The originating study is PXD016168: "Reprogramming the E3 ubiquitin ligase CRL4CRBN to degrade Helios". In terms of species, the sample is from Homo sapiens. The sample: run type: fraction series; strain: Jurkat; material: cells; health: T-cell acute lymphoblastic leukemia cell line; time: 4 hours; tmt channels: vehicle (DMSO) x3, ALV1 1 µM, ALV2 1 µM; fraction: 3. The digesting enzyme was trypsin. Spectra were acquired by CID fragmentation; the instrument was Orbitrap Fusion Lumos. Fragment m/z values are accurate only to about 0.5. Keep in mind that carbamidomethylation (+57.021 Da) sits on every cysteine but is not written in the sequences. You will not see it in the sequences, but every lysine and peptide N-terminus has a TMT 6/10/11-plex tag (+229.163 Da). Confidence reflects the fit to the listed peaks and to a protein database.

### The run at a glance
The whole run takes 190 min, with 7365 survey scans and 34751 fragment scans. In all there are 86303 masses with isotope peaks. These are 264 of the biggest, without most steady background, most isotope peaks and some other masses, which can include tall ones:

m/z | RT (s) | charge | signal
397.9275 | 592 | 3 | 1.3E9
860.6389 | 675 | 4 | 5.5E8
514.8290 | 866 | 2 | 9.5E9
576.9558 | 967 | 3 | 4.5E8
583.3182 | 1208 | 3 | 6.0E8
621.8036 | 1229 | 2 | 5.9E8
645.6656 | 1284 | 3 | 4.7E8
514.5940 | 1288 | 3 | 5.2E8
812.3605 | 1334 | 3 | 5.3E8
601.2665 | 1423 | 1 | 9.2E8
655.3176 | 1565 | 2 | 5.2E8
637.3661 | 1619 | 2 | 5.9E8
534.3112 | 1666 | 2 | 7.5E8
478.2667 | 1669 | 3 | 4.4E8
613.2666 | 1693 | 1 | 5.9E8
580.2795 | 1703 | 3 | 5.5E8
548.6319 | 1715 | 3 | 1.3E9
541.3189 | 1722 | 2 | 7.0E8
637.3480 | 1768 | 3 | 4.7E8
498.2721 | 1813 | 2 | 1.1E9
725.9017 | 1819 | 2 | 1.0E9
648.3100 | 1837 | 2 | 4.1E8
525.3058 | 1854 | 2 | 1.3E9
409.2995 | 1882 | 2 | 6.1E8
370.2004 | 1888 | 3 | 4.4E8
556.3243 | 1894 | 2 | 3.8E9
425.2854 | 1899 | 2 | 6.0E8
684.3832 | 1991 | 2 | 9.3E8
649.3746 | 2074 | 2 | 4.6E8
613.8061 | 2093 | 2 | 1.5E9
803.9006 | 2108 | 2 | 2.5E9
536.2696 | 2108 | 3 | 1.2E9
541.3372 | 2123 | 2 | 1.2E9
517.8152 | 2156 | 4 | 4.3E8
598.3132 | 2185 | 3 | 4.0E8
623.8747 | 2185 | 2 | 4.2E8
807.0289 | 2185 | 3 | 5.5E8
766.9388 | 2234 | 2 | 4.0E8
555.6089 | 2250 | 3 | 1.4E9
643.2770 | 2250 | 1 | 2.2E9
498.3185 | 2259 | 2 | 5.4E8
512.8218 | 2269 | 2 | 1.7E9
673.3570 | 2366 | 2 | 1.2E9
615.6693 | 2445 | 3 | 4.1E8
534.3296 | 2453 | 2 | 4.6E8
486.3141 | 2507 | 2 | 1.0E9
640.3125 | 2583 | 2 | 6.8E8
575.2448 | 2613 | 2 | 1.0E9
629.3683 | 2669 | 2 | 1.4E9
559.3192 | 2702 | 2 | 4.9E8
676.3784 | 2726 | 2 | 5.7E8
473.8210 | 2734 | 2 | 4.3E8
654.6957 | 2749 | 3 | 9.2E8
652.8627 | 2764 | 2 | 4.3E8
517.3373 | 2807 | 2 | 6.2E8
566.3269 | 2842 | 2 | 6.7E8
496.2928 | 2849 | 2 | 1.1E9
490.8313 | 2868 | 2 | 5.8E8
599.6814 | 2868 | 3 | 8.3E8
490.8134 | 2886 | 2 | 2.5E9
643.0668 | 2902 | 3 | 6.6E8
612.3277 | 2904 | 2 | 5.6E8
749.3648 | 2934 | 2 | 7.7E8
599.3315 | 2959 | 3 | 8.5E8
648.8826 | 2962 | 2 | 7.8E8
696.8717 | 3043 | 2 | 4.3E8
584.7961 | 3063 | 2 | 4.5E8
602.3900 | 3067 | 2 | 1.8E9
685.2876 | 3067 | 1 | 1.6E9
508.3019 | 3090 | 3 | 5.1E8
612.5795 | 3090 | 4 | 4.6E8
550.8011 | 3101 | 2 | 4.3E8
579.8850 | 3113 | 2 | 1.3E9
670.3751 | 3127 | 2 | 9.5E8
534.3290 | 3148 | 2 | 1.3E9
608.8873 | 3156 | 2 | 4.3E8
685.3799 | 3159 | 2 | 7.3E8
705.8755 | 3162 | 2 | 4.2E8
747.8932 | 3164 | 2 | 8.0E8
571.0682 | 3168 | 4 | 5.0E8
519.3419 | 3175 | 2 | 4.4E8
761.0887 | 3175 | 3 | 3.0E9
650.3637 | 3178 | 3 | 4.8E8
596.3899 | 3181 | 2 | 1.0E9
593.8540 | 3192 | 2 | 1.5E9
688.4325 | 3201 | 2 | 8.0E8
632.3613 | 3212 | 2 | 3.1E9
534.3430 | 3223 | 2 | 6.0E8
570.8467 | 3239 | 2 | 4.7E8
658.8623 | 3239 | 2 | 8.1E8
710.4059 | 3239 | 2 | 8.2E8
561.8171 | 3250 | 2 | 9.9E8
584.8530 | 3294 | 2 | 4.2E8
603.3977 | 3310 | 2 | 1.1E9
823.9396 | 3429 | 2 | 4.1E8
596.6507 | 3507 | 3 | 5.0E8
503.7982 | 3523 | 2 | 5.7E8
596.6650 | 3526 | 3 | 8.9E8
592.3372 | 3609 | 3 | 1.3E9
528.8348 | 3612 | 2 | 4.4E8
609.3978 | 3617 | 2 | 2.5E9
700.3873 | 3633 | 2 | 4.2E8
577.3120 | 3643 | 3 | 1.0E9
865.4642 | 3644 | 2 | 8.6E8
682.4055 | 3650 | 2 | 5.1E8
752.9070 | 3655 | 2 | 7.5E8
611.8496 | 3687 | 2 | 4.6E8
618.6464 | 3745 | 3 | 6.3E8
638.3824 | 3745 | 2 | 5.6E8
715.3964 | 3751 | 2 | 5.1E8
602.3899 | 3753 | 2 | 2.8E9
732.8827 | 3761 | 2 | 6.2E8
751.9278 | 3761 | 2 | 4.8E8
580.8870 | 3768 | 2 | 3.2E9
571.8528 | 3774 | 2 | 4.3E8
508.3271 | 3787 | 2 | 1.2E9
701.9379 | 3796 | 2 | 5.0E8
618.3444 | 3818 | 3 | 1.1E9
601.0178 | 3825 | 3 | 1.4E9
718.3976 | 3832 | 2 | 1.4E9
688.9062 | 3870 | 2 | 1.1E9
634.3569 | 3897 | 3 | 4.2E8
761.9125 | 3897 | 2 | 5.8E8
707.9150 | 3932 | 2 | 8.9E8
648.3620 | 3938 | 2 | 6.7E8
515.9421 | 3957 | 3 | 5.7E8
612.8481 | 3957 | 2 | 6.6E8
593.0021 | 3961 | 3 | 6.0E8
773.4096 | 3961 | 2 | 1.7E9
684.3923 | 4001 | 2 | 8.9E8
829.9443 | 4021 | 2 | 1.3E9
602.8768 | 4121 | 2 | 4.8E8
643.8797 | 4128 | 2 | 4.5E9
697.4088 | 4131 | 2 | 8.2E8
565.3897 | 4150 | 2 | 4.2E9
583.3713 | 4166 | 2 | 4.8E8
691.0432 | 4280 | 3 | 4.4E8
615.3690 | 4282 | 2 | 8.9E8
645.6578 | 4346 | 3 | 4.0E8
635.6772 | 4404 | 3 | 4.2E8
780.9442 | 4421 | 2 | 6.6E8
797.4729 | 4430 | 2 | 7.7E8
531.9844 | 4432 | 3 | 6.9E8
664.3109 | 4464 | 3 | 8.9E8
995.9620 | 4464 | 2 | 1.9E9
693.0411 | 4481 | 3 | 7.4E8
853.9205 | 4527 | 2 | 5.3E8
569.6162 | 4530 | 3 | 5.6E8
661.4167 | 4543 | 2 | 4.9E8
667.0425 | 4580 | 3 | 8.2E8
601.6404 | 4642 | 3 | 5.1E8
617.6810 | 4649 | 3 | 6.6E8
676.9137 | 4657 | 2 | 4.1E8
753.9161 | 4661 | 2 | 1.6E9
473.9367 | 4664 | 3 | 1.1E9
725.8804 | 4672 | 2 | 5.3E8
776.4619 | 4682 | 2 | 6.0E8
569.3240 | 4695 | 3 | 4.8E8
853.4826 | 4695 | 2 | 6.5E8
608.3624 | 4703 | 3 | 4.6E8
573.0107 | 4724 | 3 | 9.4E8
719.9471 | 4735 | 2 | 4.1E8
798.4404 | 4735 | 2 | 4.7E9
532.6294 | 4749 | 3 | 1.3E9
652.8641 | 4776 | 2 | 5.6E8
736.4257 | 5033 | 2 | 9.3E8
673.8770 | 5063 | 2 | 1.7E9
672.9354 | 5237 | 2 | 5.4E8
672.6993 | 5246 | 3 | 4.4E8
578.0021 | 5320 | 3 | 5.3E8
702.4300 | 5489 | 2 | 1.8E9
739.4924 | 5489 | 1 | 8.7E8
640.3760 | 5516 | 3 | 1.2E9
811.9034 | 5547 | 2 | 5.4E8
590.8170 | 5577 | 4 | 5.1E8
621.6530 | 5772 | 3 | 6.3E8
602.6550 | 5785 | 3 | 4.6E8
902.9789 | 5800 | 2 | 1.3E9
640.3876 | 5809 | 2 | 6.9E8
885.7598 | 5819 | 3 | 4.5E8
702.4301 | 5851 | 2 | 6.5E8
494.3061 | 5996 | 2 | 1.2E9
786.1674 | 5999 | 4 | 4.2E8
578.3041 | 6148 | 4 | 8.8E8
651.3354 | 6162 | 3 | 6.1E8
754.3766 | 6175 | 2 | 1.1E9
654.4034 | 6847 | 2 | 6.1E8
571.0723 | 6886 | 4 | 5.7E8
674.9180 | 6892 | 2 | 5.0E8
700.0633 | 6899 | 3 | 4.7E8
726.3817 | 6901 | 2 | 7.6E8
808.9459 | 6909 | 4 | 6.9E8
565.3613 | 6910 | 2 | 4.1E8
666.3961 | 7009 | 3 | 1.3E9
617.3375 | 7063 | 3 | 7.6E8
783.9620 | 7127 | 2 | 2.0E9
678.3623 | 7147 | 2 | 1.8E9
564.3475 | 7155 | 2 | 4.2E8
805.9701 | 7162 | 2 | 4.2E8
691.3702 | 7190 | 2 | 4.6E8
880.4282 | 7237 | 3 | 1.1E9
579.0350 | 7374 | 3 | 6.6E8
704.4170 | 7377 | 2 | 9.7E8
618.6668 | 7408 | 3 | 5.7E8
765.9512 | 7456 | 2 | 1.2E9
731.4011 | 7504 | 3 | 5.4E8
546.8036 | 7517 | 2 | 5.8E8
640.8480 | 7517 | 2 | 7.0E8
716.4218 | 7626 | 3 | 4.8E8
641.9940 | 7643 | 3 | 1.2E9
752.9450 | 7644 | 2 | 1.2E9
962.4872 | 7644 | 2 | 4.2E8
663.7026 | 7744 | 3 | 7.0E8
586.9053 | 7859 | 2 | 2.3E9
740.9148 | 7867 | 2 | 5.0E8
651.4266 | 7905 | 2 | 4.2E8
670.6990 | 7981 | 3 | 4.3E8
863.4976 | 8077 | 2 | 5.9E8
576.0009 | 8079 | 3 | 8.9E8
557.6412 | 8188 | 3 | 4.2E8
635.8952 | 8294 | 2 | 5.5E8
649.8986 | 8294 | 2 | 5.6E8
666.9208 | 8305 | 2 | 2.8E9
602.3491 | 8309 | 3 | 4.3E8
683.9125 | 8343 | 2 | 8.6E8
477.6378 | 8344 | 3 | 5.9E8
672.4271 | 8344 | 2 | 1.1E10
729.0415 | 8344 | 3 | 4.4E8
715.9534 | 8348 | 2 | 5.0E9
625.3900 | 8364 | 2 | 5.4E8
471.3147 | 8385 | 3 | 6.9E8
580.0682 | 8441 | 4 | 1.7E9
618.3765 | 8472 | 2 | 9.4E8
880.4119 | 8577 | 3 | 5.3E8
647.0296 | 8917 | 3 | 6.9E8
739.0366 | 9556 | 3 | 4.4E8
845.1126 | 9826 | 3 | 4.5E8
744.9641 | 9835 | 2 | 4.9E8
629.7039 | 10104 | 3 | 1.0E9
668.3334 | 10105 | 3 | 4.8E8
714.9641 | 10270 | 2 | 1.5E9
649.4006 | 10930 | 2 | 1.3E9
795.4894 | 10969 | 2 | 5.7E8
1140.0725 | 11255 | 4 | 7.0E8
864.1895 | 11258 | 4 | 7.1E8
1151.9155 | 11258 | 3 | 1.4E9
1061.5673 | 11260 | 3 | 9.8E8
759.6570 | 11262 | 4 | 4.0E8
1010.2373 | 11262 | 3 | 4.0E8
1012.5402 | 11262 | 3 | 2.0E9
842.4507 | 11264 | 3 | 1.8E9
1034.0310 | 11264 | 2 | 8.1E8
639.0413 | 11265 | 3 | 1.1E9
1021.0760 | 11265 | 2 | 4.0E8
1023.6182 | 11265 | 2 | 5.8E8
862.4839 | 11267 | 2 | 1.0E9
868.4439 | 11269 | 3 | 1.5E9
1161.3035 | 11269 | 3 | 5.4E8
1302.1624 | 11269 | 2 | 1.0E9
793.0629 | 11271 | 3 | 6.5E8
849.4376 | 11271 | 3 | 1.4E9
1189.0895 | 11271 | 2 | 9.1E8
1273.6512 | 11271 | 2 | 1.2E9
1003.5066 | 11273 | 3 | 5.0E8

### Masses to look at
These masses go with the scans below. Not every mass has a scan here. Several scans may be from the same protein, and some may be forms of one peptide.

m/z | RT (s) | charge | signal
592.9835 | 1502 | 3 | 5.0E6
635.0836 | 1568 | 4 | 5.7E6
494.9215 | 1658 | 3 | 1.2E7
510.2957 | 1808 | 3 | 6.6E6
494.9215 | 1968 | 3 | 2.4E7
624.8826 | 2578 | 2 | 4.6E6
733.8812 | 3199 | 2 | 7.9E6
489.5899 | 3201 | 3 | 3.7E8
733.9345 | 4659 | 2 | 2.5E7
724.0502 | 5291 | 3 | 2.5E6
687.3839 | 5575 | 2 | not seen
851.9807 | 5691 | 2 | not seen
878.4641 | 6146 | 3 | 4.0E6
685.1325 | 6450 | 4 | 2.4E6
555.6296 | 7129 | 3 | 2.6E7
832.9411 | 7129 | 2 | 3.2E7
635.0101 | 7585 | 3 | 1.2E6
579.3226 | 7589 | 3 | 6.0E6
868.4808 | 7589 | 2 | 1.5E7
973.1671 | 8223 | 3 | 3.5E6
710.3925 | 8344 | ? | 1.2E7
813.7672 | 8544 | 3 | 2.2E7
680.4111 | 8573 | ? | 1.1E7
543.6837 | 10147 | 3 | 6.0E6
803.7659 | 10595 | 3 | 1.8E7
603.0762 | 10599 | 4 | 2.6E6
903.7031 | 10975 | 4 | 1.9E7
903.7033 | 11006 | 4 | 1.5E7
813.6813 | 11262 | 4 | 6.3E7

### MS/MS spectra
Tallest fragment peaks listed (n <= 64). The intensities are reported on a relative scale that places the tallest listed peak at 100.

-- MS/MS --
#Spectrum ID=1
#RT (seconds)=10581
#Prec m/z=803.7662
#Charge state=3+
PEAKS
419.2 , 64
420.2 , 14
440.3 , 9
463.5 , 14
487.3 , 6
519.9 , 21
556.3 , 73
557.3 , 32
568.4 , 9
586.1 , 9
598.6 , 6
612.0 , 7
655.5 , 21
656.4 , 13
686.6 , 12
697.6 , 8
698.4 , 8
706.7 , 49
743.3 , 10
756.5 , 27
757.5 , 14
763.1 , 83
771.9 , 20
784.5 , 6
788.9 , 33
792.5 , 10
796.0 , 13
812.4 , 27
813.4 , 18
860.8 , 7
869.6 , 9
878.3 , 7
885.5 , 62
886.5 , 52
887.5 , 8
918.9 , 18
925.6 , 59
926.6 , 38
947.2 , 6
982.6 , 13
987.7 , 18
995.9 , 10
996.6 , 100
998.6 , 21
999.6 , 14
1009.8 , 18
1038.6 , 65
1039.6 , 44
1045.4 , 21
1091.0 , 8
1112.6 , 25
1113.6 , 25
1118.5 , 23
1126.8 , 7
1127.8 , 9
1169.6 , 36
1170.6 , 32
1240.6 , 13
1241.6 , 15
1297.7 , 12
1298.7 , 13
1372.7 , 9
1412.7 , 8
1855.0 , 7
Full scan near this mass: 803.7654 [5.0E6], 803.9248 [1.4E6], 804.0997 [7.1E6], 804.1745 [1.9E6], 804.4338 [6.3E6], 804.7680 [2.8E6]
Peak annotations:
- 419.2: y3
- 420.2: y3 13C
- 440.3: b2
- 463.5: b6(2+)
- 519.9: b7(2+)
- 556.3: y4
- 557.3: y4 13C
- 568.4: b3
- 612.0: y10-H2O(2+)
- 655.5: y5
- 686.6: y11(2+)
- 706.7: b10(2+)
- 743.3: y12(2+)
- 756.5: y6
- 757.5: y6 13C
- 763.1: b11(2+)
- 784.5: a5
- 812.4: b5
- 813.4: b5 13C
- 878.3: b13(2+)
- 885.5: y7
- 925.6: b6
- 926.6: b6 13C
- 995.9: b15(2+)
- 998.6: y8
- 999.6: y8 13C
- 1038.6: b7
- 1039.6: b7 13C
- 1112.6: y9
- 1118.5: b17(2+)
- 1169.6: b8
- 1170.6: b8 13C
- 1240.6: y10
- 1297.7: b9
Ranking:
1. PLQEDILMQNIETVHPFR	almost certain

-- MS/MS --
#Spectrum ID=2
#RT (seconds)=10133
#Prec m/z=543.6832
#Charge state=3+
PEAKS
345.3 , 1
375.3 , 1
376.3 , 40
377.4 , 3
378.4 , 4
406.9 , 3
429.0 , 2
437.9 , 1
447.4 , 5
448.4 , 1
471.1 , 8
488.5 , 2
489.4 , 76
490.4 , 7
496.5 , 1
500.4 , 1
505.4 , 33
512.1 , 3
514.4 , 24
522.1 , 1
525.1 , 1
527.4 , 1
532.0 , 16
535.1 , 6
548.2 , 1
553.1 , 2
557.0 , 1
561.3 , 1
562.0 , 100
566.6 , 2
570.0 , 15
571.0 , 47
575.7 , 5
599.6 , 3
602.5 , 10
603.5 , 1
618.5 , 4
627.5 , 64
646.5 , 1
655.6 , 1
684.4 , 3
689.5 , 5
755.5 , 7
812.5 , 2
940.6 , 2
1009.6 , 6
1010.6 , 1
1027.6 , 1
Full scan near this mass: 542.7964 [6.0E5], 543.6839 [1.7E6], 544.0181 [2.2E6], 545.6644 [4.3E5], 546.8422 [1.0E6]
Peak annotations:
- 376.3: y1
- 377.4: y1 13C
- 378.4: b5(2+)
- 406.9: b6(2+)
- 471.1: b7(2+)
- 489.4: y2
- 490.4: y2 13C
- 505.4: b8-H2O(2+)
- 514.4: b8(2+)
- 562.0: b9-H2O(2+)
- 571.0: b9(2+)
- 602.5: y3
- 603.5: y3 13C
- 618.5: b10-H2O(2+)
- 627.5: b10(2+)
- 684.4: b4
- 689.5: y4
- 755.5: b5
- 812.5: b6
- 940.6: b7
- 1009.6: b8-H2O
- 1027.6: b8
Ranking:
1. LVELAGQSLLK	almost certain

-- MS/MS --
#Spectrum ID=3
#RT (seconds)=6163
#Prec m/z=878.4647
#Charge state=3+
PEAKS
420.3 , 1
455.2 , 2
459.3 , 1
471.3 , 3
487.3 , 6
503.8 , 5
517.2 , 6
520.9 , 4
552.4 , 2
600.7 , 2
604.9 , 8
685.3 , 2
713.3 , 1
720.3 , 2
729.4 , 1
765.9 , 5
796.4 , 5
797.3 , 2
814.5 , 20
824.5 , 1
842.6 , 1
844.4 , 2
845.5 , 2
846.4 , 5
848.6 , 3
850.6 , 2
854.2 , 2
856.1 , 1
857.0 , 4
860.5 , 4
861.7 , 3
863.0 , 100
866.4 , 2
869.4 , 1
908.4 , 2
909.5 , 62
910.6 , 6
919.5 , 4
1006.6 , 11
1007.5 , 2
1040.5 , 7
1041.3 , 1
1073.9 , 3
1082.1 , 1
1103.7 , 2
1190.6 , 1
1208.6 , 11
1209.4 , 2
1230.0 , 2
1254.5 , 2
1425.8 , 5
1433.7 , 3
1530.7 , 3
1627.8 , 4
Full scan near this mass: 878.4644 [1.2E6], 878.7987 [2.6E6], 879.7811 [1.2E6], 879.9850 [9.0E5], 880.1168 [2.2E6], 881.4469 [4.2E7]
Peak annotations:
- 471.3: y4
- 487.3: b3
- 503.8: b8(2+)
- 520.9: y9(2+)
- 552.4: b9(2+)
- 604.9: y11(2+)
- 765.9: y14(2+)
- 796.4: b6
- 797.3: b6 13C
- 814.5: y15(2+)
- 863.0: y16(2+)
- 909.5: b7
- 919.5: y17(2+)
- 1006.6: b8
- 1007.5: b8 13C
- 1040.5: y9
- 1041.3: y9 13C
- 1208.6: y11
- 1209.4: y11 13C
- 1425.8: b12
- 1433.7: y13
- 1530.7: y14
- 1627.8: y15
Ranking:
1. ASVPPDLPPPPQPAPVDEEPQAR	almost certain

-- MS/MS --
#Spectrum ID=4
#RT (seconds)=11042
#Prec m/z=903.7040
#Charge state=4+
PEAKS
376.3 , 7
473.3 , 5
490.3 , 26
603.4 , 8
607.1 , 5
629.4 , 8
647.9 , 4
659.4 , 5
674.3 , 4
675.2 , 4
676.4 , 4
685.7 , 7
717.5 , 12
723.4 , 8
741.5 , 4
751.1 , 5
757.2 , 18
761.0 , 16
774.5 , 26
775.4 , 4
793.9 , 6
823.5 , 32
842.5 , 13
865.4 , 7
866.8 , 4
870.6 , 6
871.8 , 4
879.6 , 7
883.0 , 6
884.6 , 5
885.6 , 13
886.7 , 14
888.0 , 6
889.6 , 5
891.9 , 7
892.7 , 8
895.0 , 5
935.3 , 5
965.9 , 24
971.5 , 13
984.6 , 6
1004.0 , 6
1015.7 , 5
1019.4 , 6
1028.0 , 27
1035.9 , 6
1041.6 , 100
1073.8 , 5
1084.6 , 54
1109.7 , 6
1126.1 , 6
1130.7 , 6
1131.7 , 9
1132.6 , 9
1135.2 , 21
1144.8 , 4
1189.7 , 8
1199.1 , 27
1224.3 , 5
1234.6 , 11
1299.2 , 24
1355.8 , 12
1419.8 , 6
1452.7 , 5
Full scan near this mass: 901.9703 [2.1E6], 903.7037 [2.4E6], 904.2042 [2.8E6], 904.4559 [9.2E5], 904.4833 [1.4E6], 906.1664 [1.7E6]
Peak annotations:
- 376.3: y1
- 473.3: y2-NH3
- 490.3: y2
- 603.4: y3
- 717.5: y4
- 761.0: b11(2+)
- 774.5: y5
- 775.4: y5 13C
- 842.5: b12(2+)
- 884.6: y6-H2O
- 885.6: y6-NH3
- 971.5: b14(2+)
- 1015.7: y7
- 1028.0: b15(2+)
- 1084.6: b16(2+)
- 1135.2: b17(2+)
- 1144.8: y8
- 1199.1: b18(2+)
- 1234.6: b19(2+)
- 1299.2: b20(2+)
- 1355.8: b21(2+)
- 1419.8: b22(2+)
Ranking:
1. NSCISEEERDAYEELLTQAEIQGNINK	almost certain

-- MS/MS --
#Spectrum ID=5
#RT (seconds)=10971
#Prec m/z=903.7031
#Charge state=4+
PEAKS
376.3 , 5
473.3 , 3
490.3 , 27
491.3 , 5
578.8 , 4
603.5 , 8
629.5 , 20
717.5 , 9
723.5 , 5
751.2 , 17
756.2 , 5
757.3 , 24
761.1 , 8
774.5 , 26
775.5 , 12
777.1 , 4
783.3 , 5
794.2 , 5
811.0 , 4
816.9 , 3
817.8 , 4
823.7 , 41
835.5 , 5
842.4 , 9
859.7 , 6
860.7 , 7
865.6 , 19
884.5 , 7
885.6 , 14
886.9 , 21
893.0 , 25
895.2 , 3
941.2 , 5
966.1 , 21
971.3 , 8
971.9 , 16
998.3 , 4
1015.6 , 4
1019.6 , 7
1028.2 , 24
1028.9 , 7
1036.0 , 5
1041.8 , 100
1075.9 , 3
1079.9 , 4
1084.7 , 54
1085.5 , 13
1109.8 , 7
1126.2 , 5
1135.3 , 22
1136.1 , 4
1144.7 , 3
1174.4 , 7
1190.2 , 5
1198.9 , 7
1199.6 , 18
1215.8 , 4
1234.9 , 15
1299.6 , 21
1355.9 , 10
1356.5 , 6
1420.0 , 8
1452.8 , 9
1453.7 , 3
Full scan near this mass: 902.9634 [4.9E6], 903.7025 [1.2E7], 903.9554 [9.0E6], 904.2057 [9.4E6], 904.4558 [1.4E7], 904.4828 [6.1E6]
The same precursor as scan 4. Shared peaks include that scan's b22(2+), y1, y2, y3, y4, y5, y7 and y8.
Peak annotations:
- 376.3: y1
- 473.3: y2-NH3
- 490.3: y2
- 491.3: y2 13C
- 603.5: y3
- 717.5: y4
- 774.5: y5
- 775.5: y5 13C
- 842.4: b12(2+)
- 884.5: y6-H2O
- 885.6: y6-NH3
- 971.9: b14(2+)
- 1015.6: y7
- 1028.2: b15(2+)
- 1084.7: b16(2+)
- 1135.3: b17(2+)
- 1144.7: y8
- 1215.8: y9
- 1234.9: b19(2+)
- 1299.6: b20(2+)
- 1355.9: b21(2+)
- 1420.0: b22(2+)
Ranking:
1. NSCISEEERDAYEELLTQAEIQGNINK	almost certain

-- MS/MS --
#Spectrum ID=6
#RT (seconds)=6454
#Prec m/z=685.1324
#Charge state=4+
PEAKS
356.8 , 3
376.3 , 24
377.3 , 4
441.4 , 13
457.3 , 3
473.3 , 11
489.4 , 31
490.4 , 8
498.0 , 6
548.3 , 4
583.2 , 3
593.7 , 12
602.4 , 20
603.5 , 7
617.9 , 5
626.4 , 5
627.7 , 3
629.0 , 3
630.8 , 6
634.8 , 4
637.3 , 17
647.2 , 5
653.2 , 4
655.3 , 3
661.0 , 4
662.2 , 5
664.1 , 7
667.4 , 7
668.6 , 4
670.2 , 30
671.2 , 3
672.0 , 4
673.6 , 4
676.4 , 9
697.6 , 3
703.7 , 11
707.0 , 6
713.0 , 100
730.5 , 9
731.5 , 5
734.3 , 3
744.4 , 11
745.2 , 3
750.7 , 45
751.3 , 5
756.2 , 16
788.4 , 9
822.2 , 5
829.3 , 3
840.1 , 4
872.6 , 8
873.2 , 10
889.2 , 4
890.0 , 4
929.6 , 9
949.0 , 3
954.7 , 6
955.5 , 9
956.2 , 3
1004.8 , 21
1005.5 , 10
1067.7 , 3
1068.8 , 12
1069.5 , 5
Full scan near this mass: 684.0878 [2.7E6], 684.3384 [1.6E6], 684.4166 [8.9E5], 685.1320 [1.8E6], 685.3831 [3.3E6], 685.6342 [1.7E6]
Peak annotations:
- 376.3: y1
- 377.3: y1 13C
- 441.4: b6(2+)
- 473.3: b2
- 489.4: y2
- 490.4: y2 13C
- 593.7: b14(3+)
- 602.4: y3
- 603.5: y3 13C
- 637.3: b15(3+)
- 670.2: b16(3+)
- 713.0: b17(3+)
- 730.5: y4
- 731.5: y4 13C
- 744.4: b5
- 750.7: b18(3+)
- 756.2: y18(3+)
- 788.4: b19(3+) or y19-H2O(3+)
- 822.2: y12(2+)
- 872.6: y13(2+)
- 1004.8: b16(2+)
- 1068.8: b17(2+)
Ranking:
1. QDSSPHLTSQRPVDMVQLLK	almost certain

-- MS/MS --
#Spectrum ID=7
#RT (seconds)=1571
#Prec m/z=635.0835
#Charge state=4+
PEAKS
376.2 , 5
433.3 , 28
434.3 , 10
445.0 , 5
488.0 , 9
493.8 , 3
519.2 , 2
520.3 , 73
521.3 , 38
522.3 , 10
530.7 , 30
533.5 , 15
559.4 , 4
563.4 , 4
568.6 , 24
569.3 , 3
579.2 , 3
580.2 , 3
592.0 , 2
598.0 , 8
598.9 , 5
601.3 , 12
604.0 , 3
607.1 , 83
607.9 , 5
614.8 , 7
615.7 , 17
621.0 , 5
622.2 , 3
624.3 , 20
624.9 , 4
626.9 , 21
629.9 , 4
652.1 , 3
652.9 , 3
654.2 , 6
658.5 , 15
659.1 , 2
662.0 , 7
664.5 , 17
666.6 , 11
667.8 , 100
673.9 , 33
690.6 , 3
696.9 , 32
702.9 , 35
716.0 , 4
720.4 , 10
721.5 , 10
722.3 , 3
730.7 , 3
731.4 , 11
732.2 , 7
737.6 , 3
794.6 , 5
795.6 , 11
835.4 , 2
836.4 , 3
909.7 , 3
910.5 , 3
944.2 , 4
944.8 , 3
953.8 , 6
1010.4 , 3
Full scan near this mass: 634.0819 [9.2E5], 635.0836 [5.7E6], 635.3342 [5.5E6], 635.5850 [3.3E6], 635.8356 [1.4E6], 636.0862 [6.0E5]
Peak annotations:
- 376.2: y1
- 433.3: y2
- 434.3: y2 13C
- 520.3: y3
- 533.5: b5(2+)
- 568.6: b10(3+)
- 579.2: b3
- 598.0: b6(2+)
- 604.0: y9(2+)
- 666.6: b7(2+)
- 720.4: y5
- 835.4: y6
Ranking:
1. FSDKEEHEQNDSISGK	highly likely

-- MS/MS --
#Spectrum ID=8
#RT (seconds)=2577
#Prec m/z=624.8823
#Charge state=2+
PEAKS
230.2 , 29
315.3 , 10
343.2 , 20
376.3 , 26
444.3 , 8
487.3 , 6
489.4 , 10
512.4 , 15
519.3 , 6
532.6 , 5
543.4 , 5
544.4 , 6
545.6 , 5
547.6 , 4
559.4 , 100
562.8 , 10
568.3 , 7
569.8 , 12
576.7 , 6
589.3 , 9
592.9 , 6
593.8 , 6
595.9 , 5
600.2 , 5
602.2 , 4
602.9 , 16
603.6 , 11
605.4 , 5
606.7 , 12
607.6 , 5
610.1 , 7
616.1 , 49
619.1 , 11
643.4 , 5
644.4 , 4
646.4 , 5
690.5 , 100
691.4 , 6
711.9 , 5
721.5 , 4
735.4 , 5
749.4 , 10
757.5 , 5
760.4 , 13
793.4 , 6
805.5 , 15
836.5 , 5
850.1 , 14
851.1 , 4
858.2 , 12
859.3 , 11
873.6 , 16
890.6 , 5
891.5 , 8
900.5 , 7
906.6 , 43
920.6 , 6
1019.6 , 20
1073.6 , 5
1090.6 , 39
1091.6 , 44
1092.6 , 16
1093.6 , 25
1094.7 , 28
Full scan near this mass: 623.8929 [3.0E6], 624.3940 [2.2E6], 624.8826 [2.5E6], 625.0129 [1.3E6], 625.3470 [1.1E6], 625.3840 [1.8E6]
Peak annotations:
- 315.3: a1
- 343.2: b1
- 376.3: y1
- 444.3: b2
- 489.4: y2
- 559.4: b3
- 603.6: y3
- 616.1: parent-H2O(2+)
- 646.4: b4
- 690.5: y4
- 691.4: y4 13C
- 760.4: b5
- 805.5: y5
- 873.6: b6
- 906.6: y6
Ranking:
1. LTDSNLK	almost certain

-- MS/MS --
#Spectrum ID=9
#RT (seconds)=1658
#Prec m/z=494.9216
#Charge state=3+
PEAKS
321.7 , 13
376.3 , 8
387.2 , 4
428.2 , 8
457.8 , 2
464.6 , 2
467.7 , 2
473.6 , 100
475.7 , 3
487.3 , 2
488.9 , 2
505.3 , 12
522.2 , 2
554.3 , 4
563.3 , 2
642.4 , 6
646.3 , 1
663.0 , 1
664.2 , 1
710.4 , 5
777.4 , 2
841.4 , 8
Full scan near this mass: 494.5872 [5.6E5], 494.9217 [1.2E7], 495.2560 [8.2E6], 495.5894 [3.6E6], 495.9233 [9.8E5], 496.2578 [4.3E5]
Peak annotations:
- 321.7: y3(2+)
- 376.3: y1
- 387.2: y4(2+)
- 505.3: y2
- 563.3: b3
- 642.4: y3
- 710.4: b4
- 841.4: b5
Ranking:
1. M[Oxidation]DAFMHEK	almost certain

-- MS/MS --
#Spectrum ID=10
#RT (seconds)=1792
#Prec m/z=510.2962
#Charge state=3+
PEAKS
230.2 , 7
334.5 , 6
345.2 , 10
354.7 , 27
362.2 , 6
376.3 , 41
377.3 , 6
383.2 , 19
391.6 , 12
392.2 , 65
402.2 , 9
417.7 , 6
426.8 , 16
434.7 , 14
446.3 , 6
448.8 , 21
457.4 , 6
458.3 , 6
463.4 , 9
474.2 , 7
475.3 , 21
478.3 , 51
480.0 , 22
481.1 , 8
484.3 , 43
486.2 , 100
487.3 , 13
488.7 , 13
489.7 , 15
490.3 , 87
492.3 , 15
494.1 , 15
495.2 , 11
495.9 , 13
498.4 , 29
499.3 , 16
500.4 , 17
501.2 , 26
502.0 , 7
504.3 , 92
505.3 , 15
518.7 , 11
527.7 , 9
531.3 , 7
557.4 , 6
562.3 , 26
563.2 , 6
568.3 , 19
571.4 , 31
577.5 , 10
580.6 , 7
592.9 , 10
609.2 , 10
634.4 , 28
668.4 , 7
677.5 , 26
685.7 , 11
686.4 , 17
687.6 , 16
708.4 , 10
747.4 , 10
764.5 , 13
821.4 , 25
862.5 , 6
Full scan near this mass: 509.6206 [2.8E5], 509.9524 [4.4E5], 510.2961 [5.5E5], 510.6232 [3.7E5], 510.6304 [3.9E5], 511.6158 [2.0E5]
Peak annotations:
- 345.2: b1
- 354.7: b4(2+)
- 376.3: y1
- 377.3: y1 13C
- 383.2: b5(2+) or y5(2+)
- 417.7: b6-H2O(2+)
- 426.8: b6(2+)
- 457.4: y2-H2O
- 475.3: y2 or b7-H2O(2+)
- 480.0: y7(2+)
- 484.3: b7(2+)
- 504.3: parent-H2O(3+)
- 562.3: y3
- 563.2: y3 13C
- 568.3: b9-H2O(2+)
- 571.4: b3
- 577.5: b9(2+)
- 592.9: y9(2+)
- 677.5: y4
- 708.4: b4
- 747.4: b5-H2O or y5-NH3
- 764.5: y5
- 821.4: y6
Ranking:
1. N[Deamidated]IIHGSDSVK	almost certain

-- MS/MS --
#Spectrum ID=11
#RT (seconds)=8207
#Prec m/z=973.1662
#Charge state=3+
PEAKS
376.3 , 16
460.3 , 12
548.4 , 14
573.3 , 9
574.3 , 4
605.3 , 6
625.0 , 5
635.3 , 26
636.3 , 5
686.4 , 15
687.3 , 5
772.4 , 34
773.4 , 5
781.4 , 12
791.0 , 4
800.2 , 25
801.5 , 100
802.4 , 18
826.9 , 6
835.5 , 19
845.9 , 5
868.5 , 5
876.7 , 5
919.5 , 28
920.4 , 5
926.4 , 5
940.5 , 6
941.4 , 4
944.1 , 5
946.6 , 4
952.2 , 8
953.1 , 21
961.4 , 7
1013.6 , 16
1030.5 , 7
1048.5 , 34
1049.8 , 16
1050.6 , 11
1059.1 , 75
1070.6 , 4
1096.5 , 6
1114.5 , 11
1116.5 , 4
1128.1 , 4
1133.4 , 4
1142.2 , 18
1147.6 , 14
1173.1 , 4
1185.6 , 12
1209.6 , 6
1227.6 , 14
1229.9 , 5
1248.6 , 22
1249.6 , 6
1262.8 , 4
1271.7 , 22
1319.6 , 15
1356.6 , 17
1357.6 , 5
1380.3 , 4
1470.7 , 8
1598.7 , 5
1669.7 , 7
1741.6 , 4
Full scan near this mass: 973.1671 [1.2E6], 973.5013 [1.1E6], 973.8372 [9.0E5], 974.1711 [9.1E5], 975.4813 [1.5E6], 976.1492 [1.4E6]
Peak annotations:
- 376.3: y1
- 460.3: b2
- 548.4: y3
- 573.3: b3
- 625.0: y9(2+)
- 635.3: y4
- 636.3: y4 13C
- 686.4: b4
- 687.3: b4 13C
- 772.4: y5
- 773.4: y5 13C
- 781.4: y12(2+)
- 791.0: b12-H2O(2+)
- 800.2: b12(2+)
- 801.5: b5
- 802.4: b5 13C
- 835.5: b13(2+)
- 845.9: y13(2+)
- 919.5: y6
- 920.4: y6 13C
- 944.1: y15-H2O(2+)
- 953.1: y15(2+)
- 1013.6: b7
- 1030.5: y7-H2O
- 1048.5: y7
- 1059.1: y17(2+)
- 1096.5: b8-H2O
- 1114.5: b8
- 1116.5: y18(2+)
- 1142.2: b18(2+)
- 1147.6: y8
- 1173.1: y19(2+)
- 1185.6: b19(2+)
- 1209.6: b9-H2O
- 1227.6: b9
- 1229.9: y20(2+)
- 1248.6: y9
- 1249.6: y9 13C
- 1262.8: b21-H2O(2+)
- 1271.7: b21(2+)
- 1319.6: y10
- 1356.6: b10
- 1357.6: b10 13C
- 1470.7: b11
- 1598.7: b12
- 1669.7: b13
Ranking:
1. TEILDPDTLENQATVEFHSGDK	almost certain

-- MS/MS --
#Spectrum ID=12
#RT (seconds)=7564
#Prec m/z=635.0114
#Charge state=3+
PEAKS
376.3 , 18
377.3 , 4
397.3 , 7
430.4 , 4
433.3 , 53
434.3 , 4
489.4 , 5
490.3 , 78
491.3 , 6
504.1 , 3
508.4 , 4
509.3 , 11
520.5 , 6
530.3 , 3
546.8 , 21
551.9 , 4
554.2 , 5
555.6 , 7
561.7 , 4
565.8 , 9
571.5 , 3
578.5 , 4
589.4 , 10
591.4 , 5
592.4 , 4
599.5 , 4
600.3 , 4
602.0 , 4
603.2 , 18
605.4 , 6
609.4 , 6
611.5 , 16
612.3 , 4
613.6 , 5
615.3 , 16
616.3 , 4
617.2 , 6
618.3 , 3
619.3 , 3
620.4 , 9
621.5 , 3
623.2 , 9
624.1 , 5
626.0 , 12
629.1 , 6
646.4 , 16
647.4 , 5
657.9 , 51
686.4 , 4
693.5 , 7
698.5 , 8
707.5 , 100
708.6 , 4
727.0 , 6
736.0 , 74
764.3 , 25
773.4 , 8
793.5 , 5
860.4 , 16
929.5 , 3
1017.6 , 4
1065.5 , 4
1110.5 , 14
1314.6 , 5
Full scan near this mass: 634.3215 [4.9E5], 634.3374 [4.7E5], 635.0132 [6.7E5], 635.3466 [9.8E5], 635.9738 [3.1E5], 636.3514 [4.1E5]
Peak annotations:
- 376.3: y1
- 377.3: y1 13C
- 397.3: y6(2+)
- 430.4: b2
- 433.3: y2
- 434.3: y2 13C
- 490.3: y3
- 491.3: y3 13C
- 546.8: b8-H2O(2+)
- 589.4: y4
- 615.3: b4-NH3
- 616.3: b4-NH3 13C
- 620.4: b9-H2O(2+)
- 646.4: y5
- 647.4: y5 13C
- 657.9: b10(2+)
- 707.5: b11(2+)
- 736.0: b12(2+)
- 764.3: b13(2+)
- 793.5: y6
- 860.4: b6
- 929.5: b7-H2O
- 1110.5: b8
- 1314.6: b10
Ranking:
1. SLN[Deamidated]SDISYFGVGGK	highly likely

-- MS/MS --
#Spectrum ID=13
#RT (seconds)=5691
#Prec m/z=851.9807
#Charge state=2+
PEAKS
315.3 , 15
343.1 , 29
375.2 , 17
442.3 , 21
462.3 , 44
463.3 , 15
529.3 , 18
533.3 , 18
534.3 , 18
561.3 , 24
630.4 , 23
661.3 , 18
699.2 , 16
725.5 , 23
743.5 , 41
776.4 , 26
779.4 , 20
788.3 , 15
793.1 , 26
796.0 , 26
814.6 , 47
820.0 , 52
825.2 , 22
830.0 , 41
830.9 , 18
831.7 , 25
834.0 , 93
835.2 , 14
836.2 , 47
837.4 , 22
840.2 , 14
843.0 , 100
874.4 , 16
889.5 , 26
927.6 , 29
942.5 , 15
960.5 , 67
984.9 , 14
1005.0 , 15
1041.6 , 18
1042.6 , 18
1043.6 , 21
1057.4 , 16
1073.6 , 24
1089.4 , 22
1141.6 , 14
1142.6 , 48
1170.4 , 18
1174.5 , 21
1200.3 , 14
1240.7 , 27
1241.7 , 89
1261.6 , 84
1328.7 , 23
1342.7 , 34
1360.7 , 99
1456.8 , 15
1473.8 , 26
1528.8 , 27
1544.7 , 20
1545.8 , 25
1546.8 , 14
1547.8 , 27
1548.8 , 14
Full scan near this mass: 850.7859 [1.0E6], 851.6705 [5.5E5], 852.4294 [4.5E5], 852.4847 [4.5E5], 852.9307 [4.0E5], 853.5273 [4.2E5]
Peak annotations:
- 315.3: a1
- 343.1: b1
- 375.2: y3
- 442.3: b2
- 529.3: b3
- 630.4: b4
- 725.5: b5-H2O
- 743.5: b5
- 776.4: y7
- 814.6: b6
- 843.0: parent-H2O(2+)
- 889.5: y8
- 927.6: b7
- 942.5: y9-H2O
- 960.5: y9
- 1041.6: b8
- 1073.6: y10
- 1174.5: y11
- 1261.6: y12
- 1328.7: b11
- 1360.7: y13
- 1528.8: b13
Ranking:
1. IVSTIAINSAEAER	almost certain

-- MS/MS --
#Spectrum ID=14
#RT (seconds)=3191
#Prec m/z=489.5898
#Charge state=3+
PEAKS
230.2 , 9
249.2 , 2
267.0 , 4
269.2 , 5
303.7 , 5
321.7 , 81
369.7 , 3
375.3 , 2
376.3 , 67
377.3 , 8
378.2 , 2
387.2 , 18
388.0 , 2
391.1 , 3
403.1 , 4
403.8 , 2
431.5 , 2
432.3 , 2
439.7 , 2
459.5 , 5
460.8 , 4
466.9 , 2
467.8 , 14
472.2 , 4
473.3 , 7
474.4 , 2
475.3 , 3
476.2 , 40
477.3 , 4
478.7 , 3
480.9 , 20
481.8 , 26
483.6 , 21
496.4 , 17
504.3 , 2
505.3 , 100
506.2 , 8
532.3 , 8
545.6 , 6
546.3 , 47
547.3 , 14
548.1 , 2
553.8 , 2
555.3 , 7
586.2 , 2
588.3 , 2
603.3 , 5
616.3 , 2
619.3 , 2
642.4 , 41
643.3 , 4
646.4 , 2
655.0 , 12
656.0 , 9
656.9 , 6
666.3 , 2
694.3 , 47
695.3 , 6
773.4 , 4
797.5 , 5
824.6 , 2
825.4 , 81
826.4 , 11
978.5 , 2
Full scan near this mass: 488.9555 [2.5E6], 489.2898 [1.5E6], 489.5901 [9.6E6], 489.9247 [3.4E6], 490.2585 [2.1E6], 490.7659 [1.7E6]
Against scan 9, this peptide measures about 16.00 Da lighter. Shared peaks include that scan's y1, y2, y3, y3(2+) and y4(2+). Moved by the same mass: scan 9's b4 to 694.3, b5 to 825.4.
Peak annotations:
- 321.7: y3(2+)
- 376.3: y1
- 377.3: y1 13C
- 387.2: y4(2+)
- 460.8: y5(2+)
- 476.2: b2
- 477.3: b2 13C
- 481.8: b6(2+)
- 483.6: parent-H2O(3+)
- 496.4: y6(2+)
- 505.3: y2
- 506.2: y2 13C
- 546.3: b7(2+)
- 642.4: y3
- 643.3: y3 13C
- 694.3: b4
- 695.3: b4 13C
- 773.4: y4
- 825.4: b5
- 826.4: b5 13C
Ranking:
1. MDAFMHEK	almost certain

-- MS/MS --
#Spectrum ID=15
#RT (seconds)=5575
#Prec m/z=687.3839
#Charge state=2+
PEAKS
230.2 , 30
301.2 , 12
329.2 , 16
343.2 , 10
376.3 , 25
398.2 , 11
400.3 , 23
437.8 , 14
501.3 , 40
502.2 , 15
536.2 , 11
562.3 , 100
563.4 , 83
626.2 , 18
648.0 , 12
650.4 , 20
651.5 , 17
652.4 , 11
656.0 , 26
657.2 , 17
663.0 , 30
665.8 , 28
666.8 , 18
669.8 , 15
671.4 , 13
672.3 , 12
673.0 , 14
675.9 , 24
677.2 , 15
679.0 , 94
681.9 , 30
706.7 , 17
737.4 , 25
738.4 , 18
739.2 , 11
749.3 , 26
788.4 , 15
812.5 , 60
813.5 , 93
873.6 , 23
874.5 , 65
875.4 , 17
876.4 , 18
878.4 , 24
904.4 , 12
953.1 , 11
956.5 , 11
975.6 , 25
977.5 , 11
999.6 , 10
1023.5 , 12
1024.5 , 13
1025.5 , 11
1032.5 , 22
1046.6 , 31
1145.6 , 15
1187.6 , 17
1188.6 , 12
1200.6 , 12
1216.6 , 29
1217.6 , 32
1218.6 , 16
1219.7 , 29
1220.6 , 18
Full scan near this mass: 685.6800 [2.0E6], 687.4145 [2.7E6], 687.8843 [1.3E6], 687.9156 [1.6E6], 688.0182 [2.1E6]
Peak annotations: no assignments
Ranking: none found

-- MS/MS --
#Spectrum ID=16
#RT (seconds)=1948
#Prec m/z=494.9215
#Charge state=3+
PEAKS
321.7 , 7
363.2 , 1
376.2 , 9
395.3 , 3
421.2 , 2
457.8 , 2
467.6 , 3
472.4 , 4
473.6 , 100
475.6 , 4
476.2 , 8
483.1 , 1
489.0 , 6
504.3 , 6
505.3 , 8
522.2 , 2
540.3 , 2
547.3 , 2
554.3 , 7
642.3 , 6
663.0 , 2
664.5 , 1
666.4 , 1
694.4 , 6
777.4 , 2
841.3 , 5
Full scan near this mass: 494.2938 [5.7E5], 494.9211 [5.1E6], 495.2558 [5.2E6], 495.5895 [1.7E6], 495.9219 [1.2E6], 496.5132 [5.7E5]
Same precursor as scan 9, but 5 min later. A modification may sit on another residue here, which would move the fragments between the two sites. The peaks in common include that scan's b5, y1, y2, y3 and y3(2+).
Peak annotations:
- 321.7: y3(2+)
- 376.2: y1
- 395.3: y4(2+)
- 476.2: b2
- 489.0: parent-H2O(3+)
- 504.3: y6(2+)
- 505.3: y2
- 554.3: b7(2+)
- 642.3: y3
- 694.4: b4
- 841.3: b5
Ranking:
1. MDAFM[Oxidation]HEK	almost certain

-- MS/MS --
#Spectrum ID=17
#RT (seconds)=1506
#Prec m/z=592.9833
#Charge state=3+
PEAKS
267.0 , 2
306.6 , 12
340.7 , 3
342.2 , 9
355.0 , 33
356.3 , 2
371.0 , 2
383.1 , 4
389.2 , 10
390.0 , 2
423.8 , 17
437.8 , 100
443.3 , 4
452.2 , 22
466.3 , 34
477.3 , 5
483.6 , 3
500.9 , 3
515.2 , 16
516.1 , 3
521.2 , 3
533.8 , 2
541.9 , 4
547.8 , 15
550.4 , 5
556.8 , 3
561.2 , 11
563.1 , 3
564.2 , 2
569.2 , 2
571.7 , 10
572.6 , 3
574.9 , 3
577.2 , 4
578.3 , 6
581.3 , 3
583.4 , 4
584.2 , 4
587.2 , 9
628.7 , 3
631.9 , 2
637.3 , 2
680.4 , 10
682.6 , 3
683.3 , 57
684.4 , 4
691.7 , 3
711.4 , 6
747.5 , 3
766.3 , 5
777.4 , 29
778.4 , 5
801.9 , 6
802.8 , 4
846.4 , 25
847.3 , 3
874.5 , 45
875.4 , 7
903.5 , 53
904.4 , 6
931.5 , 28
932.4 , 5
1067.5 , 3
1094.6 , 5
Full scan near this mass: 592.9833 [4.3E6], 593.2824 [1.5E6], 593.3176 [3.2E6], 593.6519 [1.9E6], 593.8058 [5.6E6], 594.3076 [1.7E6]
Peak annotations:
- 306.6: b6(2+)
- 340.7: y6(2+)
- 342.2: b7(2+)
- 389.2: y7(2+) or y11(3+)
- 423.8: b8(2+)
- 437.8: y8(2+)
- 452.2: b9(2+)
- 466.3: y9(2+)
- 500.9: b10(2+)
- 515.2: b5
- 516.1: b5 13C
- 547.8: y10(2+)
- 587.2: parent-H2O(3+)
- 631.9: y12(2+)
- 680.4: y6
- 683.3: b7
- 684.4: b7 13C
- 766.3: b15(2+)
- 777.4: y7
- 778.4: y7 13C
- 801.9: b16(2+)
- 846.4: b8
- 847.3: b8 13C
- 874.5: y8
- 875.4: y8 13C
- 903.5: b9
- 904.4: b9 13C
- 931.5: y9
- 932.4: y9 13C
- 1094.6: y10
Ranking:
1. GGGGGPAYGPPPSLHAR	almost certain

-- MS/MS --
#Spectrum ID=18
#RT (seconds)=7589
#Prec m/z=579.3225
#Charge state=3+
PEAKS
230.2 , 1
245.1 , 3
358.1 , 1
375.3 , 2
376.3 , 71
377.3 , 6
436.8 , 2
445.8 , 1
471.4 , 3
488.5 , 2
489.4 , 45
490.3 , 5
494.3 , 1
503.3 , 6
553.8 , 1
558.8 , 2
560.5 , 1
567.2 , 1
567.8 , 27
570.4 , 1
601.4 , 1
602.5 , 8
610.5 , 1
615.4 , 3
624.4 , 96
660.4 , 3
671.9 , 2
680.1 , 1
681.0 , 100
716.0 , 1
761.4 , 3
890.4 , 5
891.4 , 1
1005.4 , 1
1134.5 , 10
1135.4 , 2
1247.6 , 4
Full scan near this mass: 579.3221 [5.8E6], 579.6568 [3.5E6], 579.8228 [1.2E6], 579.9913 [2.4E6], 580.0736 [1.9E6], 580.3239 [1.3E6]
Peak annotations:
- 245.1: y2(2+)
- 376.3: y1
- 436.8: b6-H2O(2+)
- 471.4: y2-H2O
- 489.4: y2
- 490.3: y2 13C
- 503.3: b7(2+)
- 558.8: b8-H2O(2+)
- 567.8: b8(2+)
- 602.5: y3
- 615.4: b9-H2O(2+)
- 624.4: b9(2+)
- 660.4: b4
- 761.4: b5
- 890.4: b6
- 891.4: b6 13C
- 1134.5: b8
- 1135.4: b8 13C
- 1247.6: b9
Ranking:
1. FPDATEDELLK	almost certain

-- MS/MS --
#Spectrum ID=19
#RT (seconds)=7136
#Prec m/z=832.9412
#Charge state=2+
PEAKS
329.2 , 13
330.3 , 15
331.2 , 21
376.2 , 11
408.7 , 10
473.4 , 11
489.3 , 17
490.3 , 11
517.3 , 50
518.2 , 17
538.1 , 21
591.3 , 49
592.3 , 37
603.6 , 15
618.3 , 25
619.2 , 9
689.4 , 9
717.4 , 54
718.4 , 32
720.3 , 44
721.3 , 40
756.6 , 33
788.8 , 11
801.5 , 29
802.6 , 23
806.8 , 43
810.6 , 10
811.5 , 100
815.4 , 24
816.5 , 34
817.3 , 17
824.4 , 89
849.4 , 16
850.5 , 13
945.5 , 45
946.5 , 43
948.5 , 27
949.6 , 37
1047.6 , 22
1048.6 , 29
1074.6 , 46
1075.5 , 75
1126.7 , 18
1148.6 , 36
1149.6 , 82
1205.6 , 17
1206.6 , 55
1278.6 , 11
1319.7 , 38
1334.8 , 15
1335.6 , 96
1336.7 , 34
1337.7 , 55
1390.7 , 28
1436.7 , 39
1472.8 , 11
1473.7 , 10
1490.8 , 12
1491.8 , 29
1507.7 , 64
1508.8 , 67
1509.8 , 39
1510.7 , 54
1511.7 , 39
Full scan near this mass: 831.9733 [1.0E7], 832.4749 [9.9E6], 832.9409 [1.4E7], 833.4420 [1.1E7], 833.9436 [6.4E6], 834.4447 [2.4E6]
Peak annotations:
- 329.2: y3-H2O
- 331.2: b1
- 489.3: a3
- 517.3: b3
- 518.2: b3 13C
- 591.3: y5
- 618.3: b4
- 619.2: b4 13C
- 689.4: a5
- 717.4: b5
- 718.4: b5 13C
- 720.3: y6
- 816.5: b6
- 817.3: b6 13C
- 849.4: y7
- 945.5: b7
- 948.5: y8
- 1047.6: y9
- 1074.6: b8
- 1148.6: y10
- 1205.6: b9
- 1334.8: y12
- 1472.8: b12-H2O
- 1473.7: b12-H2O 13C
- 1490.8: b12
Ranking:
1. TGETVVEEMIATR	almost certain

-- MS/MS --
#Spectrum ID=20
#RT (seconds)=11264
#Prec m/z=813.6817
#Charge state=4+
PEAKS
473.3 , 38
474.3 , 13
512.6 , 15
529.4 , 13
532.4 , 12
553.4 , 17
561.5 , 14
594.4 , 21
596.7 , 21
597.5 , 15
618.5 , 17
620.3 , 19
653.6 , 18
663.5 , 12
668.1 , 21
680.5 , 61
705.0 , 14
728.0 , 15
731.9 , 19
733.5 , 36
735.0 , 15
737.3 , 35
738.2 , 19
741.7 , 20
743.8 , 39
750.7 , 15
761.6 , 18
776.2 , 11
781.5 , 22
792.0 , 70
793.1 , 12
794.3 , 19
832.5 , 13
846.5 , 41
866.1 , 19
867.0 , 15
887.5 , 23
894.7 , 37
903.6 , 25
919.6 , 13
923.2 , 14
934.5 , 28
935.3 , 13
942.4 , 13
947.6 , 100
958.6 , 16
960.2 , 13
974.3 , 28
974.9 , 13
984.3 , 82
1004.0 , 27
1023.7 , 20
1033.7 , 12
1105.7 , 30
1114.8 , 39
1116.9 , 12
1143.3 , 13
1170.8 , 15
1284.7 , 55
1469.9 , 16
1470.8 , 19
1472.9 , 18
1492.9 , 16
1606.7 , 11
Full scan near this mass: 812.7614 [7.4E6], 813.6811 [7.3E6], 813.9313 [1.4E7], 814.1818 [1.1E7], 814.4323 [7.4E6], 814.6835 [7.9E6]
Peak annotations:
- 529.4: y6(2+)
- 561.5: b8(2+)
- 594.4: b3
- 653.6: b10(2+)
- 737.3: y10(2+)
- 743.8: y18(3+)
- 761.6: b12(2+)
- 866.1: y13(2+)
- 919.6: b6-H2O
- 974.3: y15(2+)
- 1114.8: y18(2+)
- 1170.8: y7
Ranking:
1. NHIPVFSPALTDGSLGDMIFFHSYK	almost certain

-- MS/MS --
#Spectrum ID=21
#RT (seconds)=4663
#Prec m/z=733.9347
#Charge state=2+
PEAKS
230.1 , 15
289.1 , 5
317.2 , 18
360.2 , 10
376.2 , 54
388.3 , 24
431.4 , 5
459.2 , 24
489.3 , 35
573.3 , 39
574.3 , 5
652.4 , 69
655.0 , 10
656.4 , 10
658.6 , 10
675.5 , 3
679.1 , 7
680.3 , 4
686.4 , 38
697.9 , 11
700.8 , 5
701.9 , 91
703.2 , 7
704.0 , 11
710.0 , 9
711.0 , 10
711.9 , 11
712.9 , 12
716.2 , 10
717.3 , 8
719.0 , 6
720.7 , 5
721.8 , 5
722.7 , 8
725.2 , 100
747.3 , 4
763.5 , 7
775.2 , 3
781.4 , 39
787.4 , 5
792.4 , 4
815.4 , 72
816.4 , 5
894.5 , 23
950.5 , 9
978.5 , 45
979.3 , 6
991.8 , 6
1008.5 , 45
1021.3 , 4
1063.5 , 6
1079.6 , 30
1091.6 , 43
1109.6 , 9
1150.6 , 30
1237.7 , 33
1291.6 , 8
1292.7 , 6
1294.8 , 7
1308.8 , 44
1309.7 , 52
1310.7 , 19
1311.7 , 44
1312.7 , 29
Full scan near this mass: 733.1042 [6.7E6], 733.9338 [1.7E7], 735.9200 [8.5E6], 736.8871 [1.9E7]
Peak annotations:
- 289.1: a1
- 317.2: b1
- 360.2: a2
- 376.2: y1
- 388.3: b2
- 431.4: a3
- 459.2: b3
- 489.3: y2
- 573.3: b4
- 574.3: b4 13C
- 652.4: y3
- 686.4: b5
- 725.2: parent-H2O(2+)
- 763.5: y4-H2O
- 781.4: y4
- 787.4: a6
- 815.4: b6
- 816.4: b6 13C
- 894.5: y5
- 950.5: a7
- 978.5: b7
- 979.3: b7 13C
- 1008.5: y6
- 1063.5: a8
- 1079.6: y7
- 1091.6: b8
- 1150.6: y8
Ranking:
1. SAANLEYLK	almost certain

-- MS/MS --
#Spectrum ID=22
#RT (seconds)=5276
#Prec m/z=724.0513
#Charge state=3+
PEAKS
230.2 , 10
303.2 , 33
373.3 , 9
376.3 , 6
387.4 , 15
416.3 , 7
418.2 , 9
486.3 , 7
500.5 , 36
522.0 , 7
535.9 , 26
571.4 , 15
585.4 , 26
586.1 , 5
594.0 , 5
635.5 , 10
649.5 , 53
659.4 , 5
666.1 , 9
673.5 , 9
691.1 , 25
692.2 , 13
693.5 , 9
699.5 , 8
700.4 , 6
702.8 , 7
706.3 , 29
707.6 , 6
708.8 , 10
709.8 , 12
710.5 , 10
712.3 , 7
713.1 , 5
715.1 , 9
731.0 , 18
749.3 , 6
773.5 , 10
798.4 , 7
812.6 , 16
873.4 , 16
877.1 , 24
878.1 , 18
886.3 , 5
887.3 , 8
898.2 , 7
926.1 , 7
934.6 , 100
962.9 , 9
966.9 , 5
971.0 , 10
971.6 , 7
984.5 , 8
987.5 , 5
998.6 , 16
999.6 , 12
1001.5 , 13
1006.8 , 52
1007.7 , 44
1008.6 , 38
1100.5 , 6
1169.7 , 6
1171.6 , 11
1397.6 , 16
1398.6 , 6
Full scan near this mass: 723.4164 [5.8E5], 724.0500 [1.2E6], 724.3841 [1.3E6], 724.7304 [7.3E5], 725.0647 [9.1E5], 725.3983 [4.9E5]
Peak annotations:
- 303.2: y3
- 387.4: b2(2+)
- 416.3: b1
- 418.2: y4
- 500.5: b4(2+)
- 535.9: b5(2+)
- 585.4: b6(2+)
- 649.5: b7(2+)
- 699.5: y12(2+)
- 710.5: y6
- 731.0: b8(2+)
- 773.5: b2
- 812.6: b9(2+)
- 873.4: y7
- 877.1: b10(2+)
- 934.6: b11(2+)
- 962.9: b12(2+)
- 971.6: a4
- 984.5: y8-NH3
- 998.6: b13(2+)
- 1001.5: y8
- 1100.5: y9
- 1169.7: b6
- 1171.6: y10
- 1397.6: y12
- 1398.6: y12 13C
Ranking:
1. WKPEAVQYYEDGAR	almost certain

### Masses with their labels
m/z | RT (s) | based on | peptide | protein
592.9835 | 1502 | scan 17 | GGGGGPAYGPPPSLHAR | SPEN
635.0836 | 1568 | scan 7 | FSDKEEHEQNDSISGK | PHF3
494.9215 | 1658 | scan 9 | M[Oxidation]DAFMHEK | DHPS
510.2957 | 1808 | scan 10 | N[Deamidated]IIHGSDSVK | NME2 (or a close relative)
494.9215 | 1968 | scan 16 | MDAFM[Oxidation]HEK | DHPS
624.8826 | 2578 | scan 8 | LTDSNLK | PHF3
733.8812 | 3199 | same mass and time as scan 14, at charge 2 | MDAFMHEK | DHPS
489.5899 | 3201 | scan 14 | MDAFMHEK | DHPS
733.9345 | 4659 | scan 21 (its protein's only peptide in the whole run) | SAANLEYLK | RGPD5 (or a close relative) (rests on one peptide)
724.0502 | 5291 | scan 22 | WKPEAVQYYEDGAR | PGAM5
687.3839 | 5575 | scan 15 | unknown | -
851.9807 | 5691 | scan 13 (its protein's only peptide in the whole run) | IVSTIAINSAEAER | KIAA1586 (rests on one peptide)
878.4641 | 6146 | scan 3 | ASVPPDLPPPPQPAPVDEEPQAR | SPEN
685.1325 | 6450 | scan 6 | QDSSPHLTSQRPVDMVQLLK | SPEN
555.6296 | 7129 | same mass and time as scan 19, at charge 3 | TGETVVEEMIATR | PHF3
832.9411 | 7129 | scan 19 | TGETVVEEMIATR | PHF3
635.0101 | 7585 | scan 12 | SLN[Deamidated]SDISYFGVGGK | SMCHD1
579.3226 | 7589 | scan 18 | FPDATEDELLK | IQGAP2
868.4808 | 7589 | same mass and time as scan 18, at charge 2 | FPDATEDELLK | IQGAP2
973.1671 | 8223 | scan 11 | TEILDPDTLENQATVEFHSGDK | PHF3
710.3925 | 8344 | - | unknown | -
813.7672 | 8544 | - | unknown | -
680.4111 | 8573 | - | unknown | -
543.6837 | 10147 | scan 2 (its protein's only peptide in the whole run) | LVELAGQSLLK | PRAME (rests on one peptide)
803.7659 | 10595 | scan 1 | PLQEDILMQNIETVHPFR | PHF3
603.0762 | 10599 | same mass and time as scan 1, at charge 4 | PLQEDILMQNIETVHPFR | PHF3
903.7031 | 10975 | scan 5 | NSCISEEERDAYEELLTQAEIQGNINK | IQGAP2
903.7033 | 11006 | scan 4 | NSCISEEERDAYEELLTQAEIQGNINK | IQGAP2
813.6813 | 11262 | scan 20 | NHIPVFSPALTDGSLGDMIFFHSYK | DHPS

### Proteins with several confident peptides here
- Scans 1, 7, 8, 11 and 19: 5 peptides of PHD finger protein 3 (PHF3, Q92576). These scans cover residues 288-316, 777-798, 943-949 and 1738-1755 of its 2039 residues.
- Scans 3, 6 and 17: 3 peptides of Msx2-interacting protein (SPEN, Q96T58). These scans cover residues 109-125, 2425-2447 and 3484-3503 of its 3664 residues.
- Scans 4, 5 and 18: 2 peptides of Ras GTPase-activating-like protein IQGAP2 (IQGAP2, Q13576). These scans cover residues 274-300 and 1088-1098 of its 1575 residues.
- Scans 9, 14, 16 and 20: 2 peptides of Deoxyhypusine synthase (DHPS, P49366). These scans cover residues 227-251 and 359-366 of its 369 residues.